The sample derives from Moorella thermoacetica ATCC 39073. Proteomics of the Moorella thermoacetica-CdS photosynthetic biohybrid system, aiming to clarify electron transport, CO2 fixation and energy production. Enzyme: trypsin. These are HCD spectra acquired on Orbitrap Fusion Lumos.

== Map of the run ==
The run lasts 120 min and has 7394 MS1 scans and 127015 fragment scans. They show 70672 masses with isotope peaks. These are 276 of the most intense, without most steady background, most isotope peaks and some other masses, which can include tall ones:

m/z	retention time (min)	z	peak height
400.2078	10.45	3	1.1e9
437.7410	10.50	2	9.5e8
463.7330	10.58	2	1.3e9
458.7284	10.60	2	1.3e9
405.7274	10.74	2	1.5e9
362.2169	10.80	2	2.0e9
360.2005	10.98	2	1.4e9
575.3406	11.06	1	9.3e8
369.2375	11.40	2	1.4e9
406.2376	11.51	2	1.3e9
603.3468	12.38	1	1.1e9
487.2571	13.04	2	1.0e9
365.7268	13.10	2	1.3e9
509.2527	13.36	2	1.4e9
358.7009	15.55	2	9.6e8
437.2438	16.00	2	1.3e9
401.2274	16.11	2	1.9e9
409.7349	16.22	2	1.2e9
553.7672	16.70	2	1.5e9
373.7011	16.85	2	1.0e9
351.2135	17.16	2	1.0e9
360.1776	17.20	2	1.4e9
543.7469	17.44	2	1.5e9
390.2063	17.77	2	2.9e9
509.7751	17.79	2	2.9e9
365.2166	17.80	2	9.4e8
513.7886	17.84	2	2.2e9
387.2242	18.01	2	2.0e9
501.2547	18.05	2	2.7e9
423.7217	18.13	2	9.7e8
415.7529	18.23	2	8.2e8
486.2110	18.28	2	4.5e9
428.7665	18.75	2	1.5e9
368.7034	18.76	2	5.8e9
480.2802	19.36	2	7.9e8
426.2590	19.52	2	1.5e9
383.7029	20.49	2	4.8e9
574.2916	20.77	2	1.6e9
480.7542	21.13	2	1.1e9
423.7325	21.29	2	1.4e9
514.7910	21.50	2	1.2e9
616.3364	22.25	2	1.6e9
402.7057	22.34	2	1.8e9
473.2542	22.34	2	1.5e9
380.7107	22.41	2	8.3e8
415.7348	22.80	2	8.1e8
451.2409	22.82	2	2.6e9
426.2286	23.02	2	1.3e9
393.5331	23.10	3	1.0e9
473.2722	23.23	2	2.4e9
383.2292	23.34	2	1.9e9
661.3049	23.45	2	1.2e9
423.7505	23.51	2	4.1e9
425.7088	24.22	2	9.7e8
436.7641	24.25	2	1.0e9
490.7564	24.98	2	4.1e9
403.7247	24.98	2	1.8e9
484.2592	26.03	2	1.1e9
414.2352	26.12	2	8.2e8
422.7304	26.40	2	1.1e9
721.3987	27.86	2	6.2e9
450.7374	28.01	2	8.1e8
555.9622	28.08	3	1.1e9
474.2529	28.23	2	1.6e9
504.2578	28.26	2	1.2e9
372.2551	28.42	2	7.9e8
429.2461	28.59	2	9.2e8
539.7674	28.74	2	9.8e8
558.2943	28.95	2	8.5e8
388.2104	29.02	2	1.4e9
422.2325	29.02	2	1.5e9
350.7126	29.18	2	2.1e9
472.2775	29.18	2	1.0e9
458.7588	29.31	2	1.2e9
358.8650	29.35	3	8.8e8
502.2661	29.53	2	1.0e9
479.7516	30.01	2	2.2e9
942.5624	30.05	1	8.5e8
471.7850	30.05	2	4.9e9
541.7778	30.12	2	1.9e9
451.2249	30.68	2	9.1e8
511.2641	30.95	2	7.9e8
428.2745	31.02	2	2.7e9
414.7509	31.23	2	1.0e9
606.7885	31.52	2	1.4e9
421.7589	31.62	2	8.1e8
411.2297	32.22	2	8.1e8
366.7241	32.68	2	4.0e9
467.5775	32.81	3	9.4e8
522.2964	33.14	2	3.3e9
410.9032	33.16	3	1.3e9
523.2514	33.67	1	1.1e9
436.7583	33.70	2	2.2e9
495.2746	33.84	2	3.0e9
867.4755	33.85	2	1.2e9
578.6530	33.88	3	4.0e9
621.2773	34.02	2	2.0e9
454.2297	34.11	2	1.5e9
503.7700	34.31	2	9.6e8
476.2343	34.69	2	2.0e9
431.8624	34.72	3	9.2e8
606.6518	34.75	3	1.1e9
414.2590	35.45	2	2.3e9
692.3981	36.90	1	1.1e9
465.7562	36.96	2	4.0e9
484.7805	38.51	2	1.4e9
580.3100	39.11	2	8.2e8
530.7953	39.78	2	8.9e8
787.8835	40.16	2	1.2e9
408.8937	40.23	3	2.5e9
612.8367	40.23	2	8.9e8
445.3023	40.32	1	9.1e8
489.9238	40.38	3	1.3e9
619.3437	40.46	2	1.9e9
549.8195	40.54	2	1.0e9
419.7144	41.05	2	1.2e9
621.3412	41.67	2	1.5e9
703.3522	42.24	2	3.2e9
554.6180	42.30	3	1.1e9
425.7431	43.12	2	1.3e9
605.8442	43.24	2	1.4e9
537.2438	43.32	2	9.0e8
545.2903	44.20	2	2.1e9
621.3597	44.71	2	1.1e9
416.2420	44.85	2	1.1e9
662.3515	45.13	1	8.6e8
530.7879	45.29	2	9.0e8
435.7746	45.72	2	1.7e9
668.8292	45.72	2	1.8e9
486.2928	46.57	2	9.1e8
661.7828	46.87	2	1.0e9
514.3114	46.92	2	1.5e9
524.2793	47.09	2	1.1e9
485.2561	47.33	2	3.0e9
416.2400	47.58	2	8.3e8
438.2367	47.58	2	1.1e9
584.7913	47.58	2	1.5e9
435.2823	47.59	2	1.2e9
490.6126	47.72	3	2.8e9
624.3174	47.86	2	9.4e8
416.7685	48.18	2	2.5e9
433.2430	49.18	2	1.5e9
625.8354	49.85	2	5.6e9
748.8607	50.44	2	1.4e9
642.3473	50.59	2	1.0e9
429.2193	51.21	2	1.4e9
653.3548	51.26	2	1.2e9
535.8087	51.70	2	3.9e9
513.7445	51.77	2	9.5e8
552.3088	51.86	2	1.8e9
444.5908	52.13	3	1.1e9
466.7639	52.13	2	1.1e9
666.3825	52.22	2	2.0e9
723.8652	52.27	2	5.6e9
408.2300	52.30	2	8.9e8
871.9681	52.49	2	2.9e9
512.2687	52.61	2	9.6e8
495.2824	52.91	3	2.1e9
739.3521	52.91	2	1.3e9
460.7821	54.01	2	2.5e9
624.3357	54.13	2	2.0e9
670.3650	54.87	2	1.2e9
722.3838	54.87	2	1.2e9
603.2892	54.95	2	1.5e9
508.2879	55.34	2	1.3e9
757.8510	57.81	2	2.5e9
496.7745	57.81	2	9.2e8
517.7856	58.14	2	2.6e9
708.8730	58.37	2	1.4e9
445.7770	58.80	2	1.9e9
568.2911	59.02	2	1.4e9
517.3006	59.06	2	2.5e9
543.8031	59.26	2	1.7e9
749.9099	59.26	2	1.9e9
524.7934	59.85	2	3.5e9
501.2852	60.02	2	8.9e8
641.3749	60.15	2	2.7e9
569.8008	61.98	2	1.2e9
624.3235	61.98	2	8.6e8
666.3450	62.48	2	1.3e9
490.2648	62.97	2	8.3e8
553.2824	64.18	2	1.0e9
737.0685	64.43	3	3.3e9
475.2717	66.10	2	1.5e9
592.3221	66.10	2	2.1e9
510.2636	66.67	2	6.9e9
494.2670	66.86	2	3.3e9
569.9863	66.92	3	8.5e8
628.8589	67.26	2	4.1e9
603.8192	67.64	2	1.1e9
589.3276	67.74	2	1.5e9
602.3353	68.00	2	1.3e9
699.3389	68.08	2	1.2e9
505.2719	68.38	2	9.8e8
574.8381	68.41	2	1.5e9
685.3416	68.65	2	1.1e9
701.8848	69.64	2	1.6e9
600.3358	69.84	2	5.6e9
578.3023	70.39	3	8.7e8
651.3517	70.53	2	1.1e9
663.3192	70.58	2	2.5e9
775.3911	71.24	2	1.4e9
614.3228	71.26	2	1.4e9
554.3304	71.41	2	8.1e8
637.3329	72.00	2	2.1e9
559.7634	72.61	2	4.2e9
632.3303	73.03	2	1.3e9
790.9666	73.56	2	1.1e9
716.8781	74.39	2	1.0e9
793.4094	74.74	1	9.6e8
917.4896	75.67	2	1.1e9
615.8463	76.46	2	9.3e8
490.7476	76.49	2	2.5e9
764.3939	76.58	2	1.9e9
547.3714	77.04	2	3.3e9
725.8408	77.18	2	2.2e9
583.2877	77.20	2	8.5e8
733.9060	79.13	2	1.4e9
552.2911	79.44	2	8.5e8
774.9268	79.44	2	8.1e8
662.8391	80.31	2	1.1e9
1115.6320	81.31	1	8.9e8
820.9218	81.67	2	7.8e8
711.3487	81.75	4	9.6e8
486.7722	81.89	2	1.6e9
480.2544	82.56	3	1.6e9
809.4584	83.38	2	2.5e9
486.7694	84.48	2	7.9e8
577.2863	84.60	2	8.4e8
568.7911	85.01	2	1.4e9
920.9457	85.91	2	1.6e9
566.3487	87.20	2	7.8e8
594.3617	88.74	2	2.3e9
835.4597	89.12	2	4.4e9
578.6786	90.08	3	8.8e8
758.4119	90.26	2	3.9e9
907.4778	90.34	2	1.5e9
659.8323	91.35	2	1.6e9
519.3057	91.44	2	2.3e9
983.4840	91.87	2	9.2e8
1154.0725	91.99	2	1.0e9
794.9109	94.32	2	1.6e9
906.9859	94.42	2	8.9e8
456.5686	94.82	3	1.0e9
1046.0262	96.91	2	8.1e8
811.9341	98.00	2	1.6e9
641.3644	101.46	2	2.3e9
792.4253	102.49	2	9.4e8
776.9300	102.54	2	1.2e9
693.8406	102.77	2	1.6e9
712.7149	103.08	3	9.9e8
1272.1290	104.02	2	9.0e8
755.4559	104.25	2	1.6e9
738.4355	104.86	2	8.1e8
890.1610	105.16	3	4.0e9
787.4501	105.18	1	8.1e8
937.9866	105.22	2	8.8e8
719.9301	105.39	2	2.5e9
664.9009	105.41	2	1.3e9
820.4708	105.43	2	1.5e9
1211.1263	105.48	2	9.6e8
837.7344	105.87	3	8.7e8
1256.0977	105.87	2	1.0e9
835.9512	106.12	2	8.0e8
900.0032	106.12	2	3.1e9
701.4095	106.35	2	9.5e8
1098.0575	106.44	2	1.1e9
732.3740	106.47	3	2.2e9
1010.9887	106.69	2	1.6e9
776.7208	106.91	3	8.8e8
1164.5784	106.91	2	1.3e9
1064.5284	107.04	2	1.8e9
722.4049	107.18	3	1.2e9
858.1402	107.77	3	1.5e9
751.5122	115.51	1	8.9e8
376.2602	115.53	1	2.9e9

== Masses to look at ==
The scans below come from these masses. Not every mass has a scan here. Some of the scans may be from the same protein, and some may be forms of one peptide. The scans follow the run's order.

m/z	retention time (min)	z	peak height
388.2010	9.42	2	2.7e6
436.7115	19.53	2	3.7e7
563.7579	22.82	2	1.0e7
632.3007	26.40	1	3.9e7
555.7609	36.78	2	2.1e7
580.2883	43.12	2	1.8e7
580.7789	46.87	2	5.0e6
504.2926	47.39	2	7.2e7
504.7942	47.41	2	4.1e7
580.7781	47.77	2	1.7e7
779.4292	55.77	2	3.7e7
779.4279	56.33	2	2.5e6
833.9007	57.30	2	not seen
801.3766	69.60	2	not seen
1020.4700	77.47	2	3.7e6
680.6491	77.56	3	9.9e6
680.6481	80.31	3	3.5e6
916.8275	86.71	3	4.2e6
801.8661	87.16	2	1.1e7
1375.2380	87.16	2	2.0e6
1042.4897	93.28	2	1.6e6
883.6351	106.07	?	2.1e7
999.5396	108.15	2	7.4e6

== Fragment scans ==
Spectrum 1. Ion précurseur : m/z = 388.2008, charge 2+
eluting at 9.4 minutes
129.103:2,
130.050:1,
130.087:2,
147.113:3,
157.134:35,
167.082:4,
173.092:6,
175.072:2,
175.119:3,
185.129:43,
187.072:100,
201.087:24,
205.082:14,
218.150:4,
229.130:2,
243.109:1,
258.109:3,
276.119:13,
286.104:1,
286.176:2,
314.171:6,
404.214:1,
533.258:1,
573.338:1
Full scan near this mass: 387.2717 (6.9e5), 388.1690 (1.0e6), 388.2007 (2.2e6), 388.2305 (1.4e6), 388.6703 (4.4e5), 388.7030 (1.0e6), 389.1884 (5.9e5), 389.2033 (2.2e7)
Fragment assignments: 147.11 (y1), 218.15 (y2), 573.34 (y5), 129.10 (y1-H2O), 130.09 (y1-NH3), 175.07 (a2)
Rank 1: DSNQIAK
Posterior probability: 90%
From: SLH domain-containing protein (Moth_0656, Q2RKQ5)

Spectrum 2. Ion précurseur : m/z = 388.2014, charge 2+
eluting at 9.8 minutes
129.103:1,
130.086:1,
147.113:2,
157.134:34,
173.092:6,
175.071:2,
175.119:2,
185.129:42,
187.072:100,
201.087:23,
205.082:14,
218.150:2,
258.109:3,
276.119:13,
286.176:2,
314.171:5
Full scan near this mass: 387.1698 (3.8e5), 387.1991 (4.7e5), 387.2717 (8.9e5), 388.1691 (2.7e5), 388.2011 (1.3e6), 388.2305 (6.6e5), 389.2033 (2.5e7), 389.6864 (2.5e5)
Fragment assignments: 147.11 (y1), 218.15 (y2), 129.10 (y1-H2O), 130.09 (y1-NH3), 175.07 (a2)
Rank 1: DSNQIAK
Posterior probability: 90%
From: SLH domain-containing protein (Moth_0656, Q2RKQ5)

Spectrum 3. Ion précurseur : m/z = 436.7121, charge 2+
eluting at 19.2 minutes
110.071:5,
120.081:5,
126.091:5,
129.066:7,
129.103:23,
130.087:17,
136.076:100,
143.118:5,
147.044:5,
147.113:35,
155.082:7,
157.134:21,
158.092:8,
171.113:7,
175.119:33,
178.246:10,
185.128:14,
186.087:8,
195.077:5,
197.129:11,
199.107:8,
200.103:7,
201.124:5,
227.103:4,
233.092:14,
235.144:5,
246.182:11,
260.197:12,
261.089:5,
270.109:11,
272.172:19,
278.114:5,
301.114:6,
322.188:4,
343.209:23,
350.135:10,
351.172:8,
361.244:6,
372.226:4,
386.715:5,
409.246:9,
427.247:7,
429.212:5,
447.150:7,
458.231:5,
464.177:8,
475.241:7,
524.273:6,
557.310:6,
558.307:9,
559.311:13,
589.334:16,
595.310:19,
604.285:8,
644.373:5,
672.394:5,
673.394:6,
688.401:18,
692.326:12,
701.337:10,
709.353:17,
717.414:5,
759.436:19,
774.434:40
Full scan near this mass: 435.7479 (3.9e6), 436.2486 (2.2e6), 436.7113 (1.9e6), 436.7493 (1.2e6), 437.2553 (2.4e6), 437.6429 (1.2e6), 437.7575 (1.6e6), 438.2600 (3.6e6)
Fragment assignments: 147.11 (y1), 246.18 (y2), 409.25 (y3), 524.27 (y4), 595.31 (y5), 709.35 (y6), 278.11 (b2), 464.18 (b4), 129.10 (y1-H2O), 130.09 (y1-NH3), 692.33 (y6-NH3), 261.09 (b2-NH3), 447.15 (b4-NH3), 301.11 (int(NAD)), 350.14 (int(ADY)), 136.08 (immonium Y)
Rank 1: YNADYVK
Posterior probability: 99%
From: SLH domain-containing protein (Moth_0656, Q2RKQ5)

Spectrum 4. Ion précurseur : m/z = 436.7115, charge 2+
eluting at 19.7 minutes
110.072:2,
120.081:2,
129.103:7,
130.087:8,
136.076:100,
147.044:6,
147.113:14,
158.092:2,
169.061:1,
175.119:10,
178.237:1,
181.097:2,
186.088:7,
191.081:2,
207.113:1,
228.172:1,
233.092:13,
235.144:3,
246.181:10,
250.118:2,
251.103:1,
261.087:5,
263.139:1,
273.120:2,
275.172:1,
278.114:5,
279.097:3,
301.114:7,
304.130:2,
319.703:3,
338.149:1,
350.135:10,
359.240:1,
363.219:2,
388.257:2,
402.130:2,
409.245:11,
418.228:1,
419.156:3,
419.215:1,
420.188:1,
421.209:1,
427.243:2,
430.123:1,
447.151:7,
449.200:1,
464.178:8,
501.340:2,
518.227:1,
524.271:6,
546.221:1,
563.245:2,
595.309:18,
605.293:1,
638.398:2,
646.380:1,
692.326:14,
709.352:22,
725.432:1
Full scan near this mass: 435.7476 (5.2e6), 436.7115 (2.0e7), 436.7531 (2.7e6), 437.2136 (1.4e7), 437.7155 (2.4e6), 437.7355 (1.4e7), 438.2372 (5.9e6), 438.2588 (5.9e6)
The same precursor as scan 3 and at about the same time. The peaks in common include scan 3's b2, b4, y1, y2, y3, y4, y5 and y6.
Fragment assignments: 147.11 (y1), 246.18 (y2), 409.25 (y3), 524.27 (y4), 595.31 (y5), 709.35 (y6), 278.11 (b2), 464.18 (b4), 129.10 (y1-H2O), 130.09 (y1-NH3), 228.17 (y2-H2O), 692.33 (y6-NH3), 261.09 (b2-NH3), 447.15 (b4-NH3), 250.12 (a2), 158.09 (int(NA-CO)), 186.09 (int(NA)), 235.14 (int(YV-CO)), 251.10 (int(DY-CO)), 263.14 (int(YV)), 279.10 (int(DY)), 301.11 (int(NAD)), 350.14 (int(ADY)), 449.20 (int(ADYV)), 136.08 (immonium Y)
Rank 1: YNADYVK
Posterior probability: 99%
From: SLH domain-containing protein (Moth_0656, Q2RKQ5)
Apparently also in the isolation window: FSHLLGAK (2+, m/z 436.75): 275.17 (y3), 388.26 (y4), 501.34 (y5), 638.40 (y6), 725.43 (y7)

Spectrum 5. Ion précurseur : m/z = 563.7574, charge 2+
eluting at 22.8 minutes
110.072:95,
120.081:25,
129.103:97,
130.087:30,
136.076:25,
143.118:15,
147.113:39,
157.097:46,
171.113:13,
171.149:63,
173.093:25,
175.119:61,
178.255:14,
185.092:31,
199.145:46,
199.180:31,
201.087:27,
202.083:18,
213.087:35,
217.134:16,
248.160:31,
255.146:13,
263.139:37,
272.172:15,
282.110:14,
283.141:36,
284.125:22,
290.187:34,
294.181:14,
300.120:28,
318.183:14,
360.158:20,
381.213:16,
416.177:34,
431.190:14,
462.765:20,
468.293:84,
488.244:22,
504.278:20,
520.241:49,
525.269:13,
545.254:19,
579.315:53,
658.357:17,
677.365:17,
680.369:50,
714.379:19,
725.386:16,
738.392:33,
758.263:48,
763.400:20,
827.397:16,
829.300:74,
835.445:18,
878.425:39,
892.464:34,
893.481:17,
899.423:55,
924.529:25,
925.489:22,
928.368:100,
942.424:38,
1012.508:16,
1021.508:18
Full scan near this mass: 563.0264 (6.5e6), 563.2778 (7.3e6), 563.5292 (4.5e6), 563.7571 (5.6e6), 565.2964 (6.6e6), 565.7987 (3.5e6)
Fragment assignments: 147.11 (y1), 294.18 (y2), 381.21 (y3), 579.32 (y5), 680.37 (y6), 827.40 (y7), 942.42 (y8), 520.24 (y9(2+)), 185.09 (b2), 300.12 (b3), 129.10 (y1-H2O), 130.09 (y1-NH3), 763.40 (y7-CH4SO), 878.43 (y8-CH4SO), 488.24 (y9-CH4SO(2+)), 282.11 (b3-H2O), 157.10 (a2), 120.08 (immonium F)
Rank 1: SPDM(+15.99)TPTSFK
Posterior probability: 99%
From: SLH domain-containing protein (Moth_0656, Q2RKQ5)

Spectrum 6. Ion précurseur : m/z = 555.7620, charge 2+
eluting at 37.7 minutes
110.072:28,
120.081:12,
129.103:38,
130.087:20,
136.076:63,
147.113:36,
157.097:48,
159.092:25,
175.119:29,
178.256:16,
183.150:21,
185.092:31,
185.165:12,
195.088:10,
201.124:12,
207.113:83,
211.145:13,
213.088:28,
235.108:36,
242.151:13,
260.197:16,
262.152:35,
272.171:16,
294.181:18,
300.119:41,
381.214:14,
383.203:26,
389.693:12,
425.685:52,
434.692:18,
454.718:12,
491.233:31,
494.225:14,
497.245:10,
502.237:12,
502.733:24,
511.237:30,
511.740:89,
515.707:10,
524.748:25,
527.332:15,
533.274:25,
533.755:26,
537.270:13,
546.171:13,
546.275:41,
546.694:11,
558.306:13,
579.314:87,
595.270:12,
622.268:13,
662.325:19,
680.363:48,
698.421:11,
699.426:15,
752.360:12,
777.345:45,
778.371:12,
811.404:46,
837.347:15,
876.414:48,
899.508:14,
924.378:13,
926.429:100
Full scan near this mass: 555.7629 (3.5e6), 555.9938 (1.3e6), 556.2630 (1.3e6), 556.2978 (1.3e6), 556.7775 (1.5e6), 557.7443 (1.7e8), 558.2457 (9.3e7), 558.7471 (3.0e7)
Against scan 5, the neutral mass is about 15.99 Da lighter. The peaks in common include scan 5's b2, b3, y1, y2, y3, y5 and y6. Shifted by that mass: scan 5's y7 to 811.40, y8 to 926.43.
Fragment assignments: 147.11 (y1), 294.18 (y2), 381.21 (y3), 579.31 (y5), 680.36 (y6), 811.40 (y7), 926.43 (y8), 185.09 (b2), 300.12 (b3), 129.10 (y1-H2O), 130.09 (y1-NH3), 454.72 (y8-H2O(2+)), 157.10 (a2), 120.08 (immonium F)
Rank 1: SPDMTPTSFK
Posterior probability: 99%
From: SLH domain-containing protein (Moth_0656, Q2RKQ5)

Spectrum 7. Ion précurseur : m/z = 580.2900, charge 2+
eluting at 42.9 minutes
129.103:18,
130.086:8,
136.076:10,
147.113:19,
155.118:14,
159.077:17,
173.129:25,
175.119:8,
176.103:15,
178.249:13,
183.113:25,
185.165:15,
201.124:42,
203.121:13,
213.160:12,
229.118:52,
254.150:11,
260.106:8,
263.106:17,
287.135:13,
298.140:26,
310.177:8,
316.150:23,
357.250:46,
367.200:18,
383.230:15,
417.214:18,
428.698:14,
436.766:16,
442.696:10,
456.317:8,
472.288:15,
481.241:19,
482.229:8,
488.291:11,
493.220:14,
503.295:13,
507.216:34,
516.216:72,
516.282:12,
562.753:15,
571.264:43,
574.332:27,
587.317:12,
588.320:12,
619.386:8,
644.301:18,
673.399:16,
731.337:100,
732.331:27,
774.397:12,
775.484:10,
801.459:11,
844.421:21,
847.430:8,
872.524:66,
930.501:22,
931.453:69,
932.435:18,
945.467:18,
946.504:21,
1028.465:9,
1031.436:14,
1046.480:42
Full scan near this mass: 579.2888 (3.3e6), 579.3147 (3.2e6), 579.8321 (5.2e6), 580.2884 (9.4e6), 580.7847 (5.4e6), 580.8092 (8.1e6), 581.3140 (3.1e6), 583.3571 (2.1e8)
Fragment assignments: 147.11 (y1), 310.18 (y2), 367.20 (y3), 481.24 (y4), 644.30 (y5), 731.34 (y6), 844.42 (y7), 931.45 (y8), 1046.48 (y9), 229.12 (b2), 316.15 (b3), 129.10 (y1-H2O), 130.09 (y1-NH3), 1028.47 (y9-H2O), 298.14 (b3-H2O), 201.12 (a2), 136.08 (immonium Y)
Rank 1: LDSISYNGYK
Posterior probability: 90%
From: SLH domain-containing protein (Moth_0656, Q2RKQ5)

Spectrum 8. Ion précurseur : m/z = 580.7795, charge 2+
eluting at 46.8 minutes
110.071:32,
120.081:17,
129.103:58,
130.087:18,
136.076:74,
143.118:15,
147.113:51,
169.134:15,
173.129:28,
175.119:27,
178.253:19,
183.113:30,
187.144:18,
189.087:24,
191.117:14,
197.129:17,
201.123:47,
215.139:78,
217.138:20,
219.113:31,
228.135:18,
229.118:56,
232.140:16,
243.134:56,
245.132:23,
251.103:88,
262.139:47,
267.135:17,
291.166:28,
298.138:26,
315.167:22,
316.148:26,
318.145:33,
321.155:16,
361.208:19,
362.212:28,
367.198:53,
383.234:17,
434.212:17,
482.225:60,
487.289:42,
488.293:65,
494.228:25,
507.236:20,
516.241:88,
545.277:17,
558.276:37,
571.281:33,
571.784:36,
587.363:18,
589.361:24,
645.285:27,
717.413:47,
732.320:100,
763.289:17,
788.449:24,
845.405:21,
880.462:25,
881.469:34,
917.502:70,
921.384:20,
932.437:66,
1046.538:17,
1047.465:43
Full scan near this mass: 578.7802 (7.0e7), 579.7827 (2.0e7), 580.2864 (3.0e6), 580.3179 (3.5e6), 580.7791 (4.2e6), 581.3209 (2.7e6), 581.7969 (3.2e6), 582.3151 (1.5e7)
Against scan 7, the neutral mass is about 0.98 Da heavier. Shared peaks include that scan's b2, b3, y1 and y3. Moved by the same mass: that scan's y4 to 482.23, y5 to 645.29, y6 to 732.32, y7 to 845.41, y8 to 932.44.
Fragment assignments: 147.11 (y1), 367.20 (y3), 482.23 (y4), 645.29 (y5), 732.32 (y6), 845.41 (y7), 932.44 (y8), 1047.47 (y9), 229.12 (b2), 316.15 (b3), 129.10 (y1-H2O), 130.09 (y1-NH3), 298.14 (b3-H2O), 201.12 (a2), 136.08 (immonium Y)
Rank 1: LDSISYN(+0.98)GYK
Posterior probability: 99%
From: SLH domain-containing protein (Moth_0656, Q2RKQ5)

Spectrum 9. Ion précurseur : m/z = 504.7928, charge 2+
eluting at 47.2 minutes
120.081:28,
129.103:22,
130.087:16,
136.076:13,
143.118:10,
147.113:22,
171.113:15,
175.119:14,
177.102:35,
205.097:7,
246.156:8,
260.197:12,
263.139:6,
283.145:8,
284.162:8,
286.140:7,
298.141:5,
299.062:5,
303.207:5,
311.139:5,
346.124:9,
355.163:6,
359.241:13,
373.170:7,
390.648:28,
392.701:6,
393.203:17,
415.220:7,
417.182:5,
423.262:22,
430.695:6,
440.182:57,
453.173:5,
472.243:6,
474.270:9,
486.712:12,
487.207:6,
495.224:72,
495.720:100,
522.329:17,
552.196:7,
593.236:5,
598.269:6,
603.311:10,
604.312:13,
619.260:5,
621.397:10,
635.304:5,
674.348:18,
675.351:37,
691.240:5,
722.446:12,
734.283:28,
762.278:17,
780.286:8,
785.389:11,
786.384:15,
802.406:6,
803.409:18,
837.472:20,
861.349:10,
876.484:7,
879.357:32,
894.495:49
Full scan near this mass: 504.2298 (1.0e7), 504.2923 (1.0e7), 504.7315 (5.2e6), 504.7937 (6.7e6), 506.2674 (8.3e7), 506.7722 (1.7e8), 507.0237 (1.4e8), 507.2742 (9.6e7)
Fragment assignments: 147.11 (y1), 260.20 (y2), 423.26 (y3), 522.33 (y4), 621.40 (y5), 722.45 (y6), 837.47 (y7), 894.50 (y8), 171.11 (b2), 286.14 (b3), 129.10 (y1-H2O), 130.09 (y1-NH3), 876.48 (y8-H2O), 143.12 (a2), 373.17 (int(GDTV)), 415.22 (int(DTVV)), 136.08 (immonium Y)
Rank 1: LGDTVVYLK at M+1
Posterior probability: 99%
From: SLH domain-containing protein (Moth_0656, Q2RKQ5)

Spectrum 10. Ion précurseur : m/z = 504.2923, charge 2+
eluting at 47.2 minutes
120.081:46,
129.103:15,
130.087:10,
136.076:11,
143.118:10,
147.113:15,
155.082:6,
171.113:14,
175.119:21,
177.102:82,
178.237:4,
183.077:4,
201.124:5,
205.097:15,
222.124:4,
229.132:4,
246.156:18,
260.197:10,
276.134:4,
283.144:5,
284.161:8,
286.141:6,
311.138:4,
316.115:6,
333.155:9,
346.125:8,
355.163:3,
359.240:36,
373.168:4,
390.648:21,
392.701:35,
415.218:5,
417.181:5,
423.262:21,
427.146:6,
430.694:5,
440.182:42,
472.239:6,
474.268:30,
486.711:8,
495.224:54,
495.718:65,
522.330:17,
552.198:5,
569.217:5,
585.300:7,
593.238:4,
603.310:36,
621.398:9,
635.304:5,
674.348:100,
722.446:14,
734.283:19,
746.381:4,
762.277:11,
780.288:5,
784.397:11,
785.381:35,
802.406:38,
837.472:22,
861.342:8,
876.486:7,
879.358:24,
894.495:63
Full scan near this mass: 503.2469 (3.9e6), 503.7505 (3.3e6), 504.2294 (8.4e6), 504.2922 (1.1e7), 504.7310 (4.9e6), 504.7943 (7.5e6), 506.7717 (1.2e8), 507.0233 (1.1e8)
Fragment assignments: 147.11 (y1), 260.20 (y2), 423.26 (y3), 522.33 (y4), 621.40 (y5), 722.45 (y6), 837.47 (y7), 894.50 (y8), 171.11 (b2), 286.14 (b3), 129.10 (y1-H2O), 130.09 (y1-NH3), 876.49 (y8-H2O), 143.12 (a2), 415.22 (int(DTVV)), 136.08 (immonium Y)
Rank 1: LGDTVVYLK
Posterior probability: 99%
From: SLH domain-containing protein (Moth_0656, Q2RKQ5)

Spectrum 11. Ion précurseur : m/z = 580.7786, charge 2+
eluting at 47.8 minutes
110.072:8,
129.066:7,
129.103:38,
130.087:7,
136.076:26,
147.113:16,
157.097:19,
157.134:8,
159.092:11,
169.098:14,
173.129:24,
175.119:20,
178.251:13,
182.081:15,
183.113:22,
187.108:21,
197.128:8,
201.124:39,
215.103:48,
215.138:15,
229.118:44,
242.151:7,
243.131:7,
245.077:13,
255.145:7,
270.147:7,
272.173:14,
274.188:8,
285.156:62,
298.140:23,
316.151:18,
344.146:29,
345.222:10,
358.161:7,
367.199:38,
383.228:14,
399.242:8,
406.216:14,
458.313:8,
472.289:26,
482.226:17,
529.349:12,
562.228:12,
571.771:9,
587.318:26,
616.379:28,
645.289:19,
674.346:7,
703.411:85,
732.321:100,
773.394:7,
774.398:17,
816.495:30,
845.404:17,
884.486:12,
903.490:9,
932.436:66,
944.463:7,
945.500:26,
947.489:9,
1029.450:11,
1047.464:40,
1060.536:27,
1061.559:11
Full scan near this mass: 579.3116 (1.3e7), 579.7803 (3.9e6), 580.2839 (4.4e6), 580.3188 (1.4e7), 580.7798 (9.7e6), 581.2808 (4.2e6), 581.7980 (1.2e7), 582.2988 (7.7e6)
The same precursor as scan 8. The peaks in common include that scan's y1, y3, y4, y5, y6, y7, y8 and y9.
Fragment assignments: 147.11 (y1), 367.20 (y3), 482.23 (y4), 645.29 (y5), 732.32 (y6), 845.40 (y7), 932.44 (y8), 1047.46 (y9), 229.12 (b2), 316.15 (b3), 129.10 (y1-H2O), 130.09 (y1-NH3), 1029.45 (y9-H2O), 298.14 (b3-H2O), 201.12 (a2), 571.77 (precursor-H2O(2+)), 136.08 (immonium Y)
Rank 1: LDSISYN(+0.98)GYK
Posterior probability: 99%
From: SLH domain-containing protein (Moth_0656, Q2RKQ5)

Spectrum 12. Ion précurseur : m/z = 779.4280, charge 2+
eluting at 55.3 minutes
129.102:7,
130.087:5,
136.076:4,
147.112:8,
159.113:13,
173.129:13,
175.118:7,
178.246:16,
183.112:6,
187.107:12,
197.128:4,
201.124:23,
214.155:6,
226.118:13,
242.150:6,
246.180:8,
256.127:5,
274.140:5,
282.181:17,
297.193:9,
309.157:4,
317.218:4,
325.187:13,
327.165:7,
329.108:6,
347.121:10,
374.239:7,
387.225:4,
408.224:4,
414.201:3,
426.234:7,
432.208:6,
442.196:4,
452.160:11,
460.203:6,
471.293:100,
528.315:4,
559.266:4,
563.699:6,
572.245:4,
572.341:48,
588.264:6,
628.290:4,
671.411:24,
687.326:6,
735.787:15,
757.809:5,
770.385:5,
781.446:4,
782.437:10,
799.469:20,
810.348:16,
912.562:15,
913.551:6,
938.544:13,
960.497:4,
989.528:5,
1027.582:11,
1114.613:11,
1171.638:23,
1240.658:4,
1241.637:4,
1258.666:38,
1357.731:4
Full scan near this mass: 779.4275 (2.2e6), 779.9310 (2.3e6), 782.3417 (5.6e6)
Fragment assignments: 147.11 (y1), 246.18 (y2), 317.22 (y3), 374.24 (y4), 471.29 (y5), 572.34 (y6), 671.41 (y7), 799.47 (y8), 912.56 (y9), 1027.58 (y10), 1114.61 (y11), 1171.64 (y12), 1258.67 (y13), 1357.73 (y14), 201.12 (b2), 387.23 (b4), 1241.64 (b13), 129.10 (y1-H2O), 130.09 (y1-NH3), 782.44 (y8-NH3), 1240.66 (y13-H2O), 183.11 (b2-H2O), 282.18 (b3-H2O), 426.23 (b5-H2O), 628.29 (b7-H2O), 173.13 (a2), 159.11 (int(SV-CO)), 187.11 (int(SV)), 214.16 (int(LQ-CO)), 226.12 (int(PGA)), 242.15 (int(LQ)), 274.14 (int(SVS)), 325.19 (int(PGAV)), 327.17 (int(TPGA)), 347.12 (int(SGSD))
Rank 1: LSVSGSDLQVTPGAVK
Posterior probability: 99%
From: SLH domain-containing protein (Moth_0656, Q2RKQ5)

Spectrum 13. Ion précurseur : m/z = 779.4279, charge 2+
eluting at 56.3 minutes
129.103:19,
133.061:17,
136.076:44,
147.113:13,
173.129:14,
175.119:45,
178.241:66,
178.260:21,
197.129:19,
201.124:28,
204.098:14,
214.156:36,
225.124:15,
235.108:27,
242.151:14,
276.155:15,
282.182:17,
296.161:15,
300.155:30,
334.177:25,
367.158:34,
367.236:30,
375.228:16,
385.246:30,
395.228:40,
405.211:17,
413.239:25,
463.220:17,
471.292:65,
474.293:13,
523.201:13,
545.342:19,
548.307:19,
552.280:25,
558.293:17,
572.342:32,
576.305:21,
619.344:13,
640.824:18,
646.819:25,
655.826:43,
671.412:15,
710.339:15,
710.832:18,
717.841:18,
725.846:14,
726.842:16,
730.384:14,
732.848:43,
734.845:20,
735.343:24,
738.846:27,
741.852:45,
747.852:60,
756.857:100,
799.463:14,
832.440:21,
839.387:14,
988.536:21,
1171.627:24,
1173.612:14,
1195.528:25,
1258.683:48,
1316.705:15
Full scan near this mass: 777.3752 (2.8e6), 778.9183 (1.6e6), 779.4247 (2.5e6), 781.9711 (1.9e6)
Same precursor as scan 12. The peaks in common include that scan's b2, y1, y5, y6, y7, y8, y12 and y13.
Fragment assignments: 147.11 (y1), 471.29 (y5), 572.34 (y6), 671.41 (y7), 799.46 (y8), 1171.63 (y12), 1258.68 (y13), 201.12 (b2), 129.10 (y1-H2O), 282.18 (b3-H2O), 173.13 (a2)
Rank 1: LSVSGSDLQVTPGAVK
Posterior probability: 99%
From: SLH domain-containing protein (Moth_0656, Q2RKQ5)

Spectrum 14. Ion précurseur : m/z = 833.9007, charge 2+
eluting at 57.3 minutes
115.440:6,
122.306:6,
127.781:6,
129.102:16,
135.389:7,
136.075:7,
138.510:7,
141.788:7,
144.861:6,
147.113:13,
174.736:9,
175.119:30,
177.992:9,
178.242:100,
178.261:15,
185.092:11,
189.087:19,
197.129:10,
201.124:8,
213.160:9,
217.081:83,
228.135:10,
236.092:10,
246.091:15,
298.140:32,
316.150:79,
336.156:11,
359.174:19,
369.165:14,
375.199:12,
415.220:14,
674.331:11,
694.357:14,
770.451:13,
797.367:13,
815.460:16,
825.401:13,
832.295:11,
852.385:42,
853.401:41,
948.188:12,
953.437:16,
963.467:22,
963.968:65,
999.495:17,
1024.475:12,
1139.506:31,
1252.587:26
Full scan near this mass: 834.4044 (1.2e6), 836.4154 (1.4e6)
Fragment assignments: 147.11 (y1), 375.20 (y3), 694.36 (y6), 953.44 (y9), 1024.48 (y10), 1139.51 (y11), 1252.59 (y12), 217.08 (b2), 316.15 (b3), 415.22 (b4), 129.10 (y1-H2O), 298.14 (b3-H2O), 189.09 (a2), 825.40 (precursor-NH3(2+))
Rank 1: SEVVIDASGN(+0.98)FTANNK
Posterior probability: 95%
From: SLH domain-containing protein (Moth_0656, Q2RKQ5)

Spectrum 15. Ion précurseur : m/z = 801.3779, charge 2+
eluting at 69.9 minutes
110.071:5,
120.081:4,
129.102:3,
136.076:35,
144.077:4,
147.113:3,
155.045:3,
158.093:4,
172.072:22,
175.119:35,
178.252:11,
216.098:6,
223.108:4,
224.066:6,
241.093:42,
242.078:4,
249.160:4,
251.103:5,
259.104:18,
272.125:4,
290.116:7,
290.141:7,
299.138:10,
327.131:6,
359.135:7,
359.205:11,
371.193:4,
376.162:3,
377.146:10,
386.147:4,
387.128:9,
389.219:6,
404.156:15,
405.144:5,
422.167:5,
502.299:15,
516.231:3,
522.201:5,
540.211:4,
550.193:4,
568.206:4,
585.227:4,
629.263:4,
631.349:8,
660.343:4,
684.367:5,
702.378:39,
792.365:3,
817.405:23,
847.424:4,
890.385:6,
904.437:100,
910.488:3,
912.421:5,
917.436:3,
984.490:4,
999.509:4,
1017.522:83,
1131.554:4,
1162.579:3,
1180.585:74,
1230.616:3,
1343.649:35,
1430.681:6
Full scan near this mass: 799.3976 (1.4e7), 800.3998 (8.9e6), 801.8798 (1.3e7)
Fragment assignments: 175.12 (y1), 389.22 (y3), 502.30 (y4), 702.38 (y6), 817.41 (y7), 904.44 (y8), 1017.52 (y9), 1180.59 (y10), 1343.65 (y11), 1430.68 (y12), 172.07 (b2), 259.10 (b3), 422.17 (b4), 585.23 (b5), 158.09 (y1-NH3), 684.37 (y6-H2O), 999.51 (y9-H2O), 1162.58 (y10-H2O), 155.05 (b2-NH3), 241.09 (b3-H2O), 242.08 (b3-NH3), 404.16 (b4-H2O), 405.14 (b4-NH3), 568.21 (b5-NH3), 144.08 (a2), 792.37 (precursor-H2O(2+)), 223.11 (int(SY-CO)), 251.10 (int(SY)), 299.14 (int(YY-CO)), 327.13 (int(YY)), 136.08 (immonium Y)
Rank 1: NGSYYLSDAELVDR
Posterior probability: 99%
From: SLH domain-containing protein (Moth_0656, Q2RKQ5)

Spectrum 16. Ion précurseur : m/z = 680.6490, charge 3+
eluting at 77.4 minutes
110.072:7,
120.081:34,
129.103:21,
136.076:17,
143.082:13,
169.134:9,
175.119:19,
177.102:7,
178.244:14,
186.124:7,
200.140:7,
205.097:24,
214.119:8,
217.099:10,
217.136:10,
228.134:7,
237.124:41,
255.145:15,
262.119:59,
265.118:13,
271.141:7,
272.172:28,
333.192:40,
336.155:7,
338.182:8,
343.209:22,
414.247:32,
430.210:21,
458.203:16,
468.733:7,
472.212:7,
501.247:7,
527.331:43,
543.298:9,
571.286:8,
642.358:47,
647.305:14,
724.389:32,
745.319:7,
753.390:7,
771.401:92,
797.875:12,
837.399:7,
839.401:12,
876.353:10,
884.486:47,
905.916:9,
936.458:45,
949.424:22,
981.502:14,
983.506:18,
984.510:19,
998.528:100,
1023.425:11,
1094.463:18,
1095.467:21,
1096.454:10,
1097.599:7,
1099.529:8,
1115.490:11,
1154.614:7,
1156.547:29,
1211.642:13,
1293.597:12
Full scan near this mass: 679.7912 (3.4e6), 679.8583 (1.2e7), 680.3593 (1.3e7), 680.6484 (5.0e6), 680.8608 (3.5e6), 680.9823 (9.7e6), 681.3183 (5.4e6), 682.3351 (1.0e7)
Fragment assignments: 724.39 (y6), 839.40 (y7), 936.46 (y8), 468.73 (y8(2+)), 1099.53 (y9), 1156.55 (y10), 1293.60 (y11), 647.31 (y11(2+)), 797.88 (y14(2+)), 905.92 (y16(2+)), 949.42 (y17(2+)), 143.08 (b2), 110.07 (immonium H), 120.08 (immonium F), 136.08 (immonium Y)
Rank 1: AASSEGLMHGYPDGTFRPF
Posterior probability: 99%
From: SLH domain-containing protein (Moth_0656, Q2RKQ5)

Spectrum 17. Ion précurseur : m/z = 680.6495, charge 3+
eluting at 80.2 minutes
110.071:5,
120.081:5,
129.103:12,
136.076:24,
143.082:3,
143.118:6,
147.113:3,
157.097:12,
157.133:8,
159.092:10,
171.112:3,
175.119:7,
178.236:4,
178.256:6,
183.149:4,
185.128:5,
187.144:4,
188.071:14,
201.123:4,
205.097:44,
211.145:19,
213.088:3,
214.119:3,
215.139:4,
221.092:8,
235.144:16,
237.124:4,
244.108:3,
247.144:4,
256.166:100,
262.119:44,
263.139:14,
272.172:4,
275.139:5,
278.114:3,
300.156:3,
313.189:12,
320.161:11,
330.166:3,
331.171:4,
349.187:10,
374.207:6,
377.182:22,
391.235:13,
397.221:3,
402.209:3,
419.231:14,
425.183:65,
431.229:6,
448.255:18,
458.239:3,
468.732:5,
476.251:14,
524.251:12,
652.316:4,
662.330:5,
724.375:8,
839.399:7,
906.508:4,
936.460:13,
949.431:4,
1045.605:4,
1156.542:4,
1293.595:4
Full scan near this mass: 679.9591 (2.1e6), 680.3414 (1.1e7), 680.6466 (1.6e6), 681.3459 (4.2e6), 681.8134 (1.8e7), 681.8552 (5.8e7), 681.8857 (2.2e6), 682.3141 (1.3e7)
The same precursor as scan 16, but 3 min later. Shared peaks include scan 16's b2, y6, y7, y8, y8(2+), y10, y11 and y17(2+).
Fragment assignments: 263.14 (y2), 724.38 (y6), 839.40 (y7), 936.46 (y8), 468.73 (y8(2+)), 1156.54 (y10), 1293.60 (y11), 949.43 (y17(2+)), 143.08 (b2), 402.21 (y3-NH3), 110.07 (immonium H), 120.08 (immonium F), 136.08 (immonium Y)
Rank 1: AASSEGLMHGYPDGTFRPF
Posterior probability: 90%
From: SLH domain-containing protein (Moth_0656, Q2RKQ5)

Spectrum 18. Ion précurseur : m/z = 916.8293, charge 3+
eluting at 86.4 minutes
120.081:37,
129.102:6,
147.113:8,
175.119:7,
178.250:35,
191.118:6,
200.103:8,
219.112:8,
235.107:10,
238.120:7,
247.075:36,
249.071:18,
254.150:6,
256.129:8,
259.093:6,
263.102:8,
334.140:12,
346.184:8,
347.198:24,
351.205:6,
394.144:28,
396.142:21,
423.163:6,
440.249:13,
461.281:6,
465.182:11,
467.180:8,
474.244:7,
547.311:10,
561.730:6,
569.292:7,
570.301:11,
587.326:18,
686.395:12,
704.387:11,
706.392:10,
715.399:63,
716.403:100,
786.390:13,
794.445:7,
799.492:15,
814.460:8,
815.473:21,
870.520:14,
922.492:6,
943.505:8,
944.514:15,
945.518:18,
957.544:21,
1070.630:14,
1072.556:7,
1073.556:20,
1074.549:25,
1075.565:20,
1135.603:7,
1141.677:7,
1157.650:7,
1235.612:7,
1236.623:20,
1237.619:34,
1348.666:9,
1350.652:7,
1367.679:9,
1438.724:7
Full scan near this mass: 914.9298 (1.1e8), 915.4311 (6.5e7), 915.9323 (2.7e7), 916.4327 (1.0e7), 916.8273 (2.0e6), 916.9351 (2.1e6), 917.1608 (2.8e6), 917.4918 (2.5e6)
Fragment assignments: 175.12 (y1), 346.18 (y3), 474.24 (y4), 587.33 (y5), 686.40 (y6), 799.49 (y7), 870.52 (y8), 957.54 (y9), 1070.63 (y10), 1141.68 (y11), 715.40 (y14(2+)), 794.45 (b9), 922.49 (b10), 1135.60 (b12), 570.30 (y5-NH3), 706.39 (y14-H2O(2+)), 254.15 (b3-H2O), 238.12 (int(ASP-H2O)), 256.13 (int(ASP))
Rank 1: IGTASPPAVQVNPSSNSALSALVIQGNR
Posterior probability: 99%
From: SLH domain-containing protein (Moth_0656, Q2RKQ5)

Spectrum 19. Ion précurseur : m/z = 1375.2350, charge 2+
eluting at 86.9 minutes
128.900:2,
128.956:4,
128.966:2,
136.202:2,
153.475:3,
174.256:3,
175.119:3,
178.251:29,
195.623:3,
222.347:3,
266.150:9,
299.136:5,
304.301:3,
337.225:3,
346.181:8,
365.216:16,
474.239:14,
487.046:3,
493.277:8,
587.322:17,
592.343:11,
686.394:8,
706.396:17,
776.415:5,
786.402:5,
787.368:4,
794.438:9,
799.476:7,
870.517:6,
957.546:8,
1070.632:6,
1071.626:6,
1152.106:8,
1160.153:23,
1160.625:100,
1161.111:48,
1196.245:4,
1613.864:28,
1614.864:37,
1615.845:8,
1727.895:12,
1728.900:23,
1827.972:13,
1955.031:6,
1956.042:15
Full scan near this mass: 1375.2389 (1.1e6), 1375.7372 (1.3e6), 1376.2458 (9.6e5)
Fragment assignments: 175.12 (y1), 346.18 (y3), 474.24 (y4), 587.32 (y5), 686.39 (y6), 799.48 (y7), 870.52 (y8), 957.55 (y9), 1070.63 (y10), 1613.86 (y16), 1728.90 (y17), 1827.97 (y18), 1956.04 (y19), 1160.63 (y23(2+)), 794.44 (b9), 706.40 (y14-H2O(2+)), 1152.11 (y23-NH3(2+)), 776.42 (b9-H2O), 266.15 (int(PPA)), 365.22 (int(PPAV)), 493.28 (int(PPAVQ)), 592.34 (int(PPAVQV)), 1614.86 (y16+i)
Rank 1: IGTASPPAVQVN(+0.98)PSSNSALSALVIQGNR
Posterior probability: 40%
Other contenders: IGTASPPAVQVNPSSN(+0.98)SALSALVIQGNR (prob. 30%); IGTASPPAVQVNPSSNSALSALVIQGNR at M+1 (prob. 20%); something else (prob. 10%)
From: SLH domain-containing protein (Moth_0656, Q2RKQ5)

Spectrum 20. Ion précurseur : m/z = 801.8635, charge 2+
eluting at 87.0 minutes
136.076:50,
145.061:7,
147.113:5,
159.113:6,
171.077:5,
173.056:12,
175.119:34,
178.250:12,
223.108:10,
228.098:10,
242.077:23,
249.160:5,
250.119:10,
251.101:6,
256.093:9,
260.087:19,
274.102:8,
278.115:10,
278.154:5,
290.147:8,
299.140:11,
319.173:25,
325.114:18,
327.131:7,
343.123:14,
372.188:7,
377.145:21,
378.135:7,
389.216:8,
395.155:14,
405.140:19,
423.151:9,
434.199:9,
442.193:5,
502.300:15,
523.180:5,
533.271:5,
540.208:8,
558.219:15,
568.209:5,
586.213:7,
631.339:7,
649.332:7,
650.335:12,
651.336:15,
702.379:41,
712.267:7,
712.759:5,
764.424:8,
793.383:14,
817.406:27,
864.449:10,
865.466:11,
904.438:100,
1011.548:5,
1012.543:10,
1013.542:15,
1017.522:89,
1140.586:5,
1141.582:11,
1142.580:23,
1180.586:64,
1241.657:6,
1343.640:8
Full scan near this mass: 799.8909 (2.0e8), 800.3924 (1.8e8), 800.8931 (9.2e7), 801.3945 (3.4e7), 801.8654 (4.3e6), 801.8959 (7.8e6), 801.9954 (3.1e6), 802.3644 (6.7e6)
Against scan 15, this peptide measures about 0.97 Da heavier. Shared peaks include that scan's y3, y4, y6, y7, y8, y9, y10 and y11. Shifted by that mass: that scan's b5 to 586.21.
Fragment assignments: 175.12 (y1), 290.15 (y2), 389.22 (y3), 502.30 (y4), 631.34 (y5), 702.38 (y6), 817.41 (y7), 904.44 (y8), 1017.52 (y9), 1180.59 (y10), 1343.64 (y11), 173.06 (b2), 260.09 (b3), 423.15 (b4), 586.21 (b5), 372.19 (y3-NH3), 242.08 (b3-H2O), 405.14 (b4-H2O), 568.21 (b5-H2O), 145.06 (a2), 395.16 (a4), 558.22 (a5), 223.11 (int(SY-CO)), 251.10 (int(SY)), 256.09 (int(SDA-H2O)), 274.10 (int(SDA)), 136.08 (immonium Y)
Rank 1: N(+0.98)GSYYLSDAELVDR
Posterior probability: 90%
From: SLH domain-containing protein (Moth_0656, Q2RKQ5)

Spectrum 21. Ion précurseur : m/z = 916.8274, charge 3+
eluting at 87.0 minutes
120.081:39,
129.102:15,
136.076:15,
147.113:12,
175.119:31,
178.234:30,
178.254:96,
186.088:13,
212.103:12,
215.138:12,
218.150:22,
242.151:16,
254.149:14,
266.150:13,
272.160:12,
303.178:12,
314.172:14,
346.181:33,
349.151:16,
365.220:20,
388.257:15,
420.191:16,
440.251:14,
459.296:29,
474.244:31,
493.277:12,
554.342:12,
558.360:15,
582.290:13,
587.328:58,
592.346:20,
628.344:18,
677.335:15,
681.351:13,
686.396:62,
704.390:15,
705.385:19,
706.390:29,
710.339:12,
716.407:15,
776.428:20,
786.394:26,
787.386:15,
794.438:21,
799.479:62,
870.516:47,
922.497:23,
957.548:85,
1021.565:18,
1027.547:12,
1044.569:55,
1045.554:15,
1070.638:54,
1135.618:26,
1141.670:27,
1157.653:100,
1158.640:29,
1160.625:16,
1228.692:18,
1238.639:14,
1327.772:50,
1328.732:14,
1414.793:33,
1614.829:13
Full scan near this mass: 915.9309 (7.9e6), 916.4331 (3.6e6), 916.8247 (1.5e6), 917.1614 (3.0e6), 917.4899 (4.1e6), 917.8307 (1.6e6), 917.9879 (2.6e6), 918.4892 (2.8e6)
Same precursor as scan 18. Recurring here: that scan's y4, y5, y6, y7, y8, y9, y10 and y11.
Fragment assignments: 175.12 (y1), 346.18 (y3), 474.24 (y4), 587.33 (y5), 686.40 (y6), 799.48 (y7), 870.52 (y8), 957.55 (y9), 1070.64 (y10), 1141.67 (y11), 1228.69 (y12), 1027.55 (y20(2+)), 272.16 (b3), 794.44 (b9), 922.50 (b10), 1021.57 (b11), 1135.62 (b12), 706.39 (y14-H2O(2+)), 254.15 (b3-H2O), 776.43 (b9-H2O), 186.09 (int(QG)), 212.10 (int(NP)), 242.15 (int(IQ)), 266.15 (int(PPA)), 365.22 (int(PPAV)), 493.28 (int(PPAVQ)), 592.35 (int(PPAVQV))
Rank 1: IGTASPPAVQVNPSSNSALSALVIQGNR
Posterior probability: 99%
From: SLH domain-containing protein (Moth_0656, Q2RKQ5)
Apparently also in the isolation window: FSNASGILENGSVVAAVAK (2+, m/z 917.49): 147.11 (y1), 218.15 (y2), 349.15 (b3), 388.26 (y4), 420.19 (b4), 459.30 (y5), 558.36 (y6), 1044.57 (y11), 1157.65 (y12), 1414.79 (y15)

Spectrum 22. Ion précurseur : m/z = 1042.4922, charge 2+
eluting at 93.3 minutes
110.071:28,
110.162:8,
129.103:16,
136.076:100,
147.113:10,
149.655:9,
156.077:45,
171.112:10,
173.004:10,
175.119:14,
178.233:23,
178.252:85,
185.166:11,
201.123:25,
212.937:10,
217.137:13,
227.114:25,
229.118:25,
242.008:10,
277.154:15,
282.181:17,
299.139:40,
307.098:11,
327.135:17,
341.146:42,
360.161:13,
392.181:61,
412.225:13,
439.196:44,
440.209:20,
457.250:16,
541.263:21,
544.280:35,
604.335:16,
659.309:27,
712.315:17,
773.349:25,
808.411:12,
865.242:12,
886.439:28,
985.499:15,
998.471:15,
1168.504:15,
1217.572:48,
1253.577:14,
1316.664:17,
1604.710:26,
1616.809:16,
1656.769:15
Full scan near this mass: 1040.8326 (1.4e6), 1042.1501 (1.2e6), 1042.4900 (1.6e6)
Fragment assignments: 147.11 (y1), 457.25 (y3), 544.28 (y4), 659.31 (y5), 773.35 (y6), 886.44 (y7), 985.50 (y8), 1217.57 (y10), 1316.66 (y11), 1656.77 (y14), 327.14 (b2), 129.10 (y1-H2O), 299.14 (a2), 341.15 (int(PDQ)), 541.26 (int(PDQVT)), 136.08 (immonium Y)
Rank 1: YYTPDQVTMVINN(+0.98)SFYK
Posterior probability: 95%
From: SLH domain-containing protein (Moth_0656, Q2RKQ5)

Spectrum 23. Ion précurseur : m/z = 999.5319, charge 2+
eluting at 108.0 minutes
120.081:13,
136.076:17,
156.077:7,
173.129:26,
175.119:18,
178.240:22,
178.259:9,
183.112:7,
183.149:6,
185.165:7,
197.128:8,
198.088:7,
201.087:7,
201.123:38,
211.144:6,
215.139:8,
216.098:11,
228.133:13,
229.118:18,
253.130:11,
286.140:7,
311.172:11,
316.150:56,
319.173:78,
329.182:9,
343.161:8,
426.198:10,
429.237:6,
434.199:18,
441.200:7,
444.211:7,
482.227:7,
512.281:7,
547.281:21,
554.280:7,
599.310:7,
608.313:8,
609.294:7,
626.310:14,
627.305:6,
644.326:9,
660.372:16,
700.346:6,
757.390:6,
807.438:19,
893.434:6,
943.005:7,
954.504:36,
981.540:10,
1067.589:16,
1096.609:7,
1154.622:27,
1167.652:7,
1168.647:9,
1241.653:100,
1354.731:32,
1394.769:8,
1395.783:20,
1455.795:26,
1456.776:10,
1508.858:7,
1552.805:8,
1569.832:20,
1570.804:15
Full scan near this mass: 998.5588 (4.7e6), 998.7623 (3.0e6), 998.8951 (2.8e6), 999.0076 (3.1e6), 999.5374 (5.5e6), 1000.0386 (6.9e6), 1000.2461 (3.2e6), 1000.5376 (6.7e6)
Fragment assignments: 175.12 (y1), 319.17 (y3), 434.20 (y4), 547.28 (y5), 660.37 (y6), 807.44 (y7), 954.50 (y8), 1067.59 (y9), 1154.62 (y10), 1241.65 (y11), 1354.73 (y12), 1455.80 (y13), 1569.83 (y14), 201.12 (b2), 316.15 (b3), 429.24 (b4), 644.33 (b6), 1552.81 (y14-NH3), 183.11 (b2-H2O), 626.31 (b6-H2O), 627.31 (b6-NH3), 173.13 (a2), 197.13 (int(TI-H2O)), 198.09 (int(NT-H2O)), 215.14 (int(TI)), 216.10 (int(NT)), 228.13 (int(LN)), 229.12 (int(LD)), 286.14 (int(IDG)), 311.17 (int(LNT-H2O)), 329.18 (int(LNT)), 343.16 (int(DLN)), 444.21 (int(DLNT)), 120.08 (immonium F)
Rank 1: SLDLNTISSLFFIIDGSR
Posterior probability: 99%
From: SLH domain-containing protein (Moth_0656, Q2RKQ5)

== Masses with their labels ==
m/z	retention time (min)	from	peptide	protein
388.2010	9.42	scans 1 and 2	DSNQIAK	SLH domain-containing protein (Q2RKQ5)
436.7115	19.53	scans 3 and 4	YNADYVK	SLH domain-containing protein (Q2RKQ5)
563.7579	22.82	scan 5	SPDM(+15.99)TPTSFK	SLH domain-containing protein (Q2RKQ5)
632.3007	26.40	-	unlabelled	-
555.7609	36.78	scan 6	SPDMTPTSFK	SLH domain-containing protein (Q2RKQ5)
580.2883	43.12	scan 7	LDSISYNGYK	SLH domain-containing protein (Q2RKQ5)
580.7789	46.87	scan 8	LDSISYN(+0.98)GYK	SLH domain-containing protein (Q2RKQ5)
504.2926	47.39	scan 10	LGDTVVYLK	SLH domain-containing protein (Q2RKQ5)
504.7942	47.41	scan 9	LGDTVVYLK at M+1	SLH domain-containing protein (Q2RKQ5)
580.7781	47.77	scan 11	LDSISYN(+0.98)GYK	SLH domain-containing protein (Q2RKQ5)
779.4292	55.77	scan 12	LSVSGSDLQVTPGAVK	SLH domain-containing protein (Q2RKQ5)
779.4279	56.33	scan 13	LSVSGSDLQVTPGAVK	SLH domain-containing protein (Q2RKQ5)
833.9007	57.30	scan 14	SEVVIDASGN(+0.98)FTANNK	SLH domain-containing protein (Q2RKQ5)
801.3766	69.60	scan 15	NGSYYLSDAELVDR	SLH domain-containing protein (Q2RKQ5)
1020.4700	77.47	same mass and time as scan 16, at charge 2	AASSEGLMHGYPDGTFRPF	SLH domain-containing protein (Q2RKQ5)
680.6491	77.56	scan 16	AASSEGLMHGYPDGTFRPF	SLH domain-containing protein (Q2RKQ5)
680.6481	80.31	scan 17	AASSEGLMHGYPDGTFRPF	SLH domain-containing protein (Q2RKQ5)
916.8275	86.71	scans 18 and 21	IGTASPPAVQVNPSSNSALSALVIQGNR	SLH domain-containing protein (Q2RKQ5)
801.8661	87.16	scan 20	N(+0.98)GSYYLSDAELVDR	SLH domain-containing protein (Q2RKQ5)
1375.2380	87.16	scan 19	IGTASPPAVQVN(+0.98)PSSNSALSALVIQGNR (uncertain)	SLH domain-containing protein (Q2RKQ5)
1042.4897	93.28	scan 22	YYTPDQVTMVINN(+0.98)SFYK	SLH domain-containing protein (Q2RKQ5)
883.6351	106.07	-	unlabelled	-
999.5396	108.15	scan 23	SLDLNTISSLFFIIDGSR	SLH domain-containing protein (Q2RKQ5)

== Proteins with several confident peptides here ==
- Scans 1, 2, 3, 4, 5, 6, 7, 8, 9, 10, 11, 12, 13, 14, 15, 16, 17, 18, 19, 20, 21, 22 and 23: 12 peptides of SLH domain-containing protein (Moth_0656, Q2RKQ5). These scans cover residues 142-158, 167-185, 204-231, 234-242, 291-323, 330-343, 410-427 and 431-463 of its 660 residues.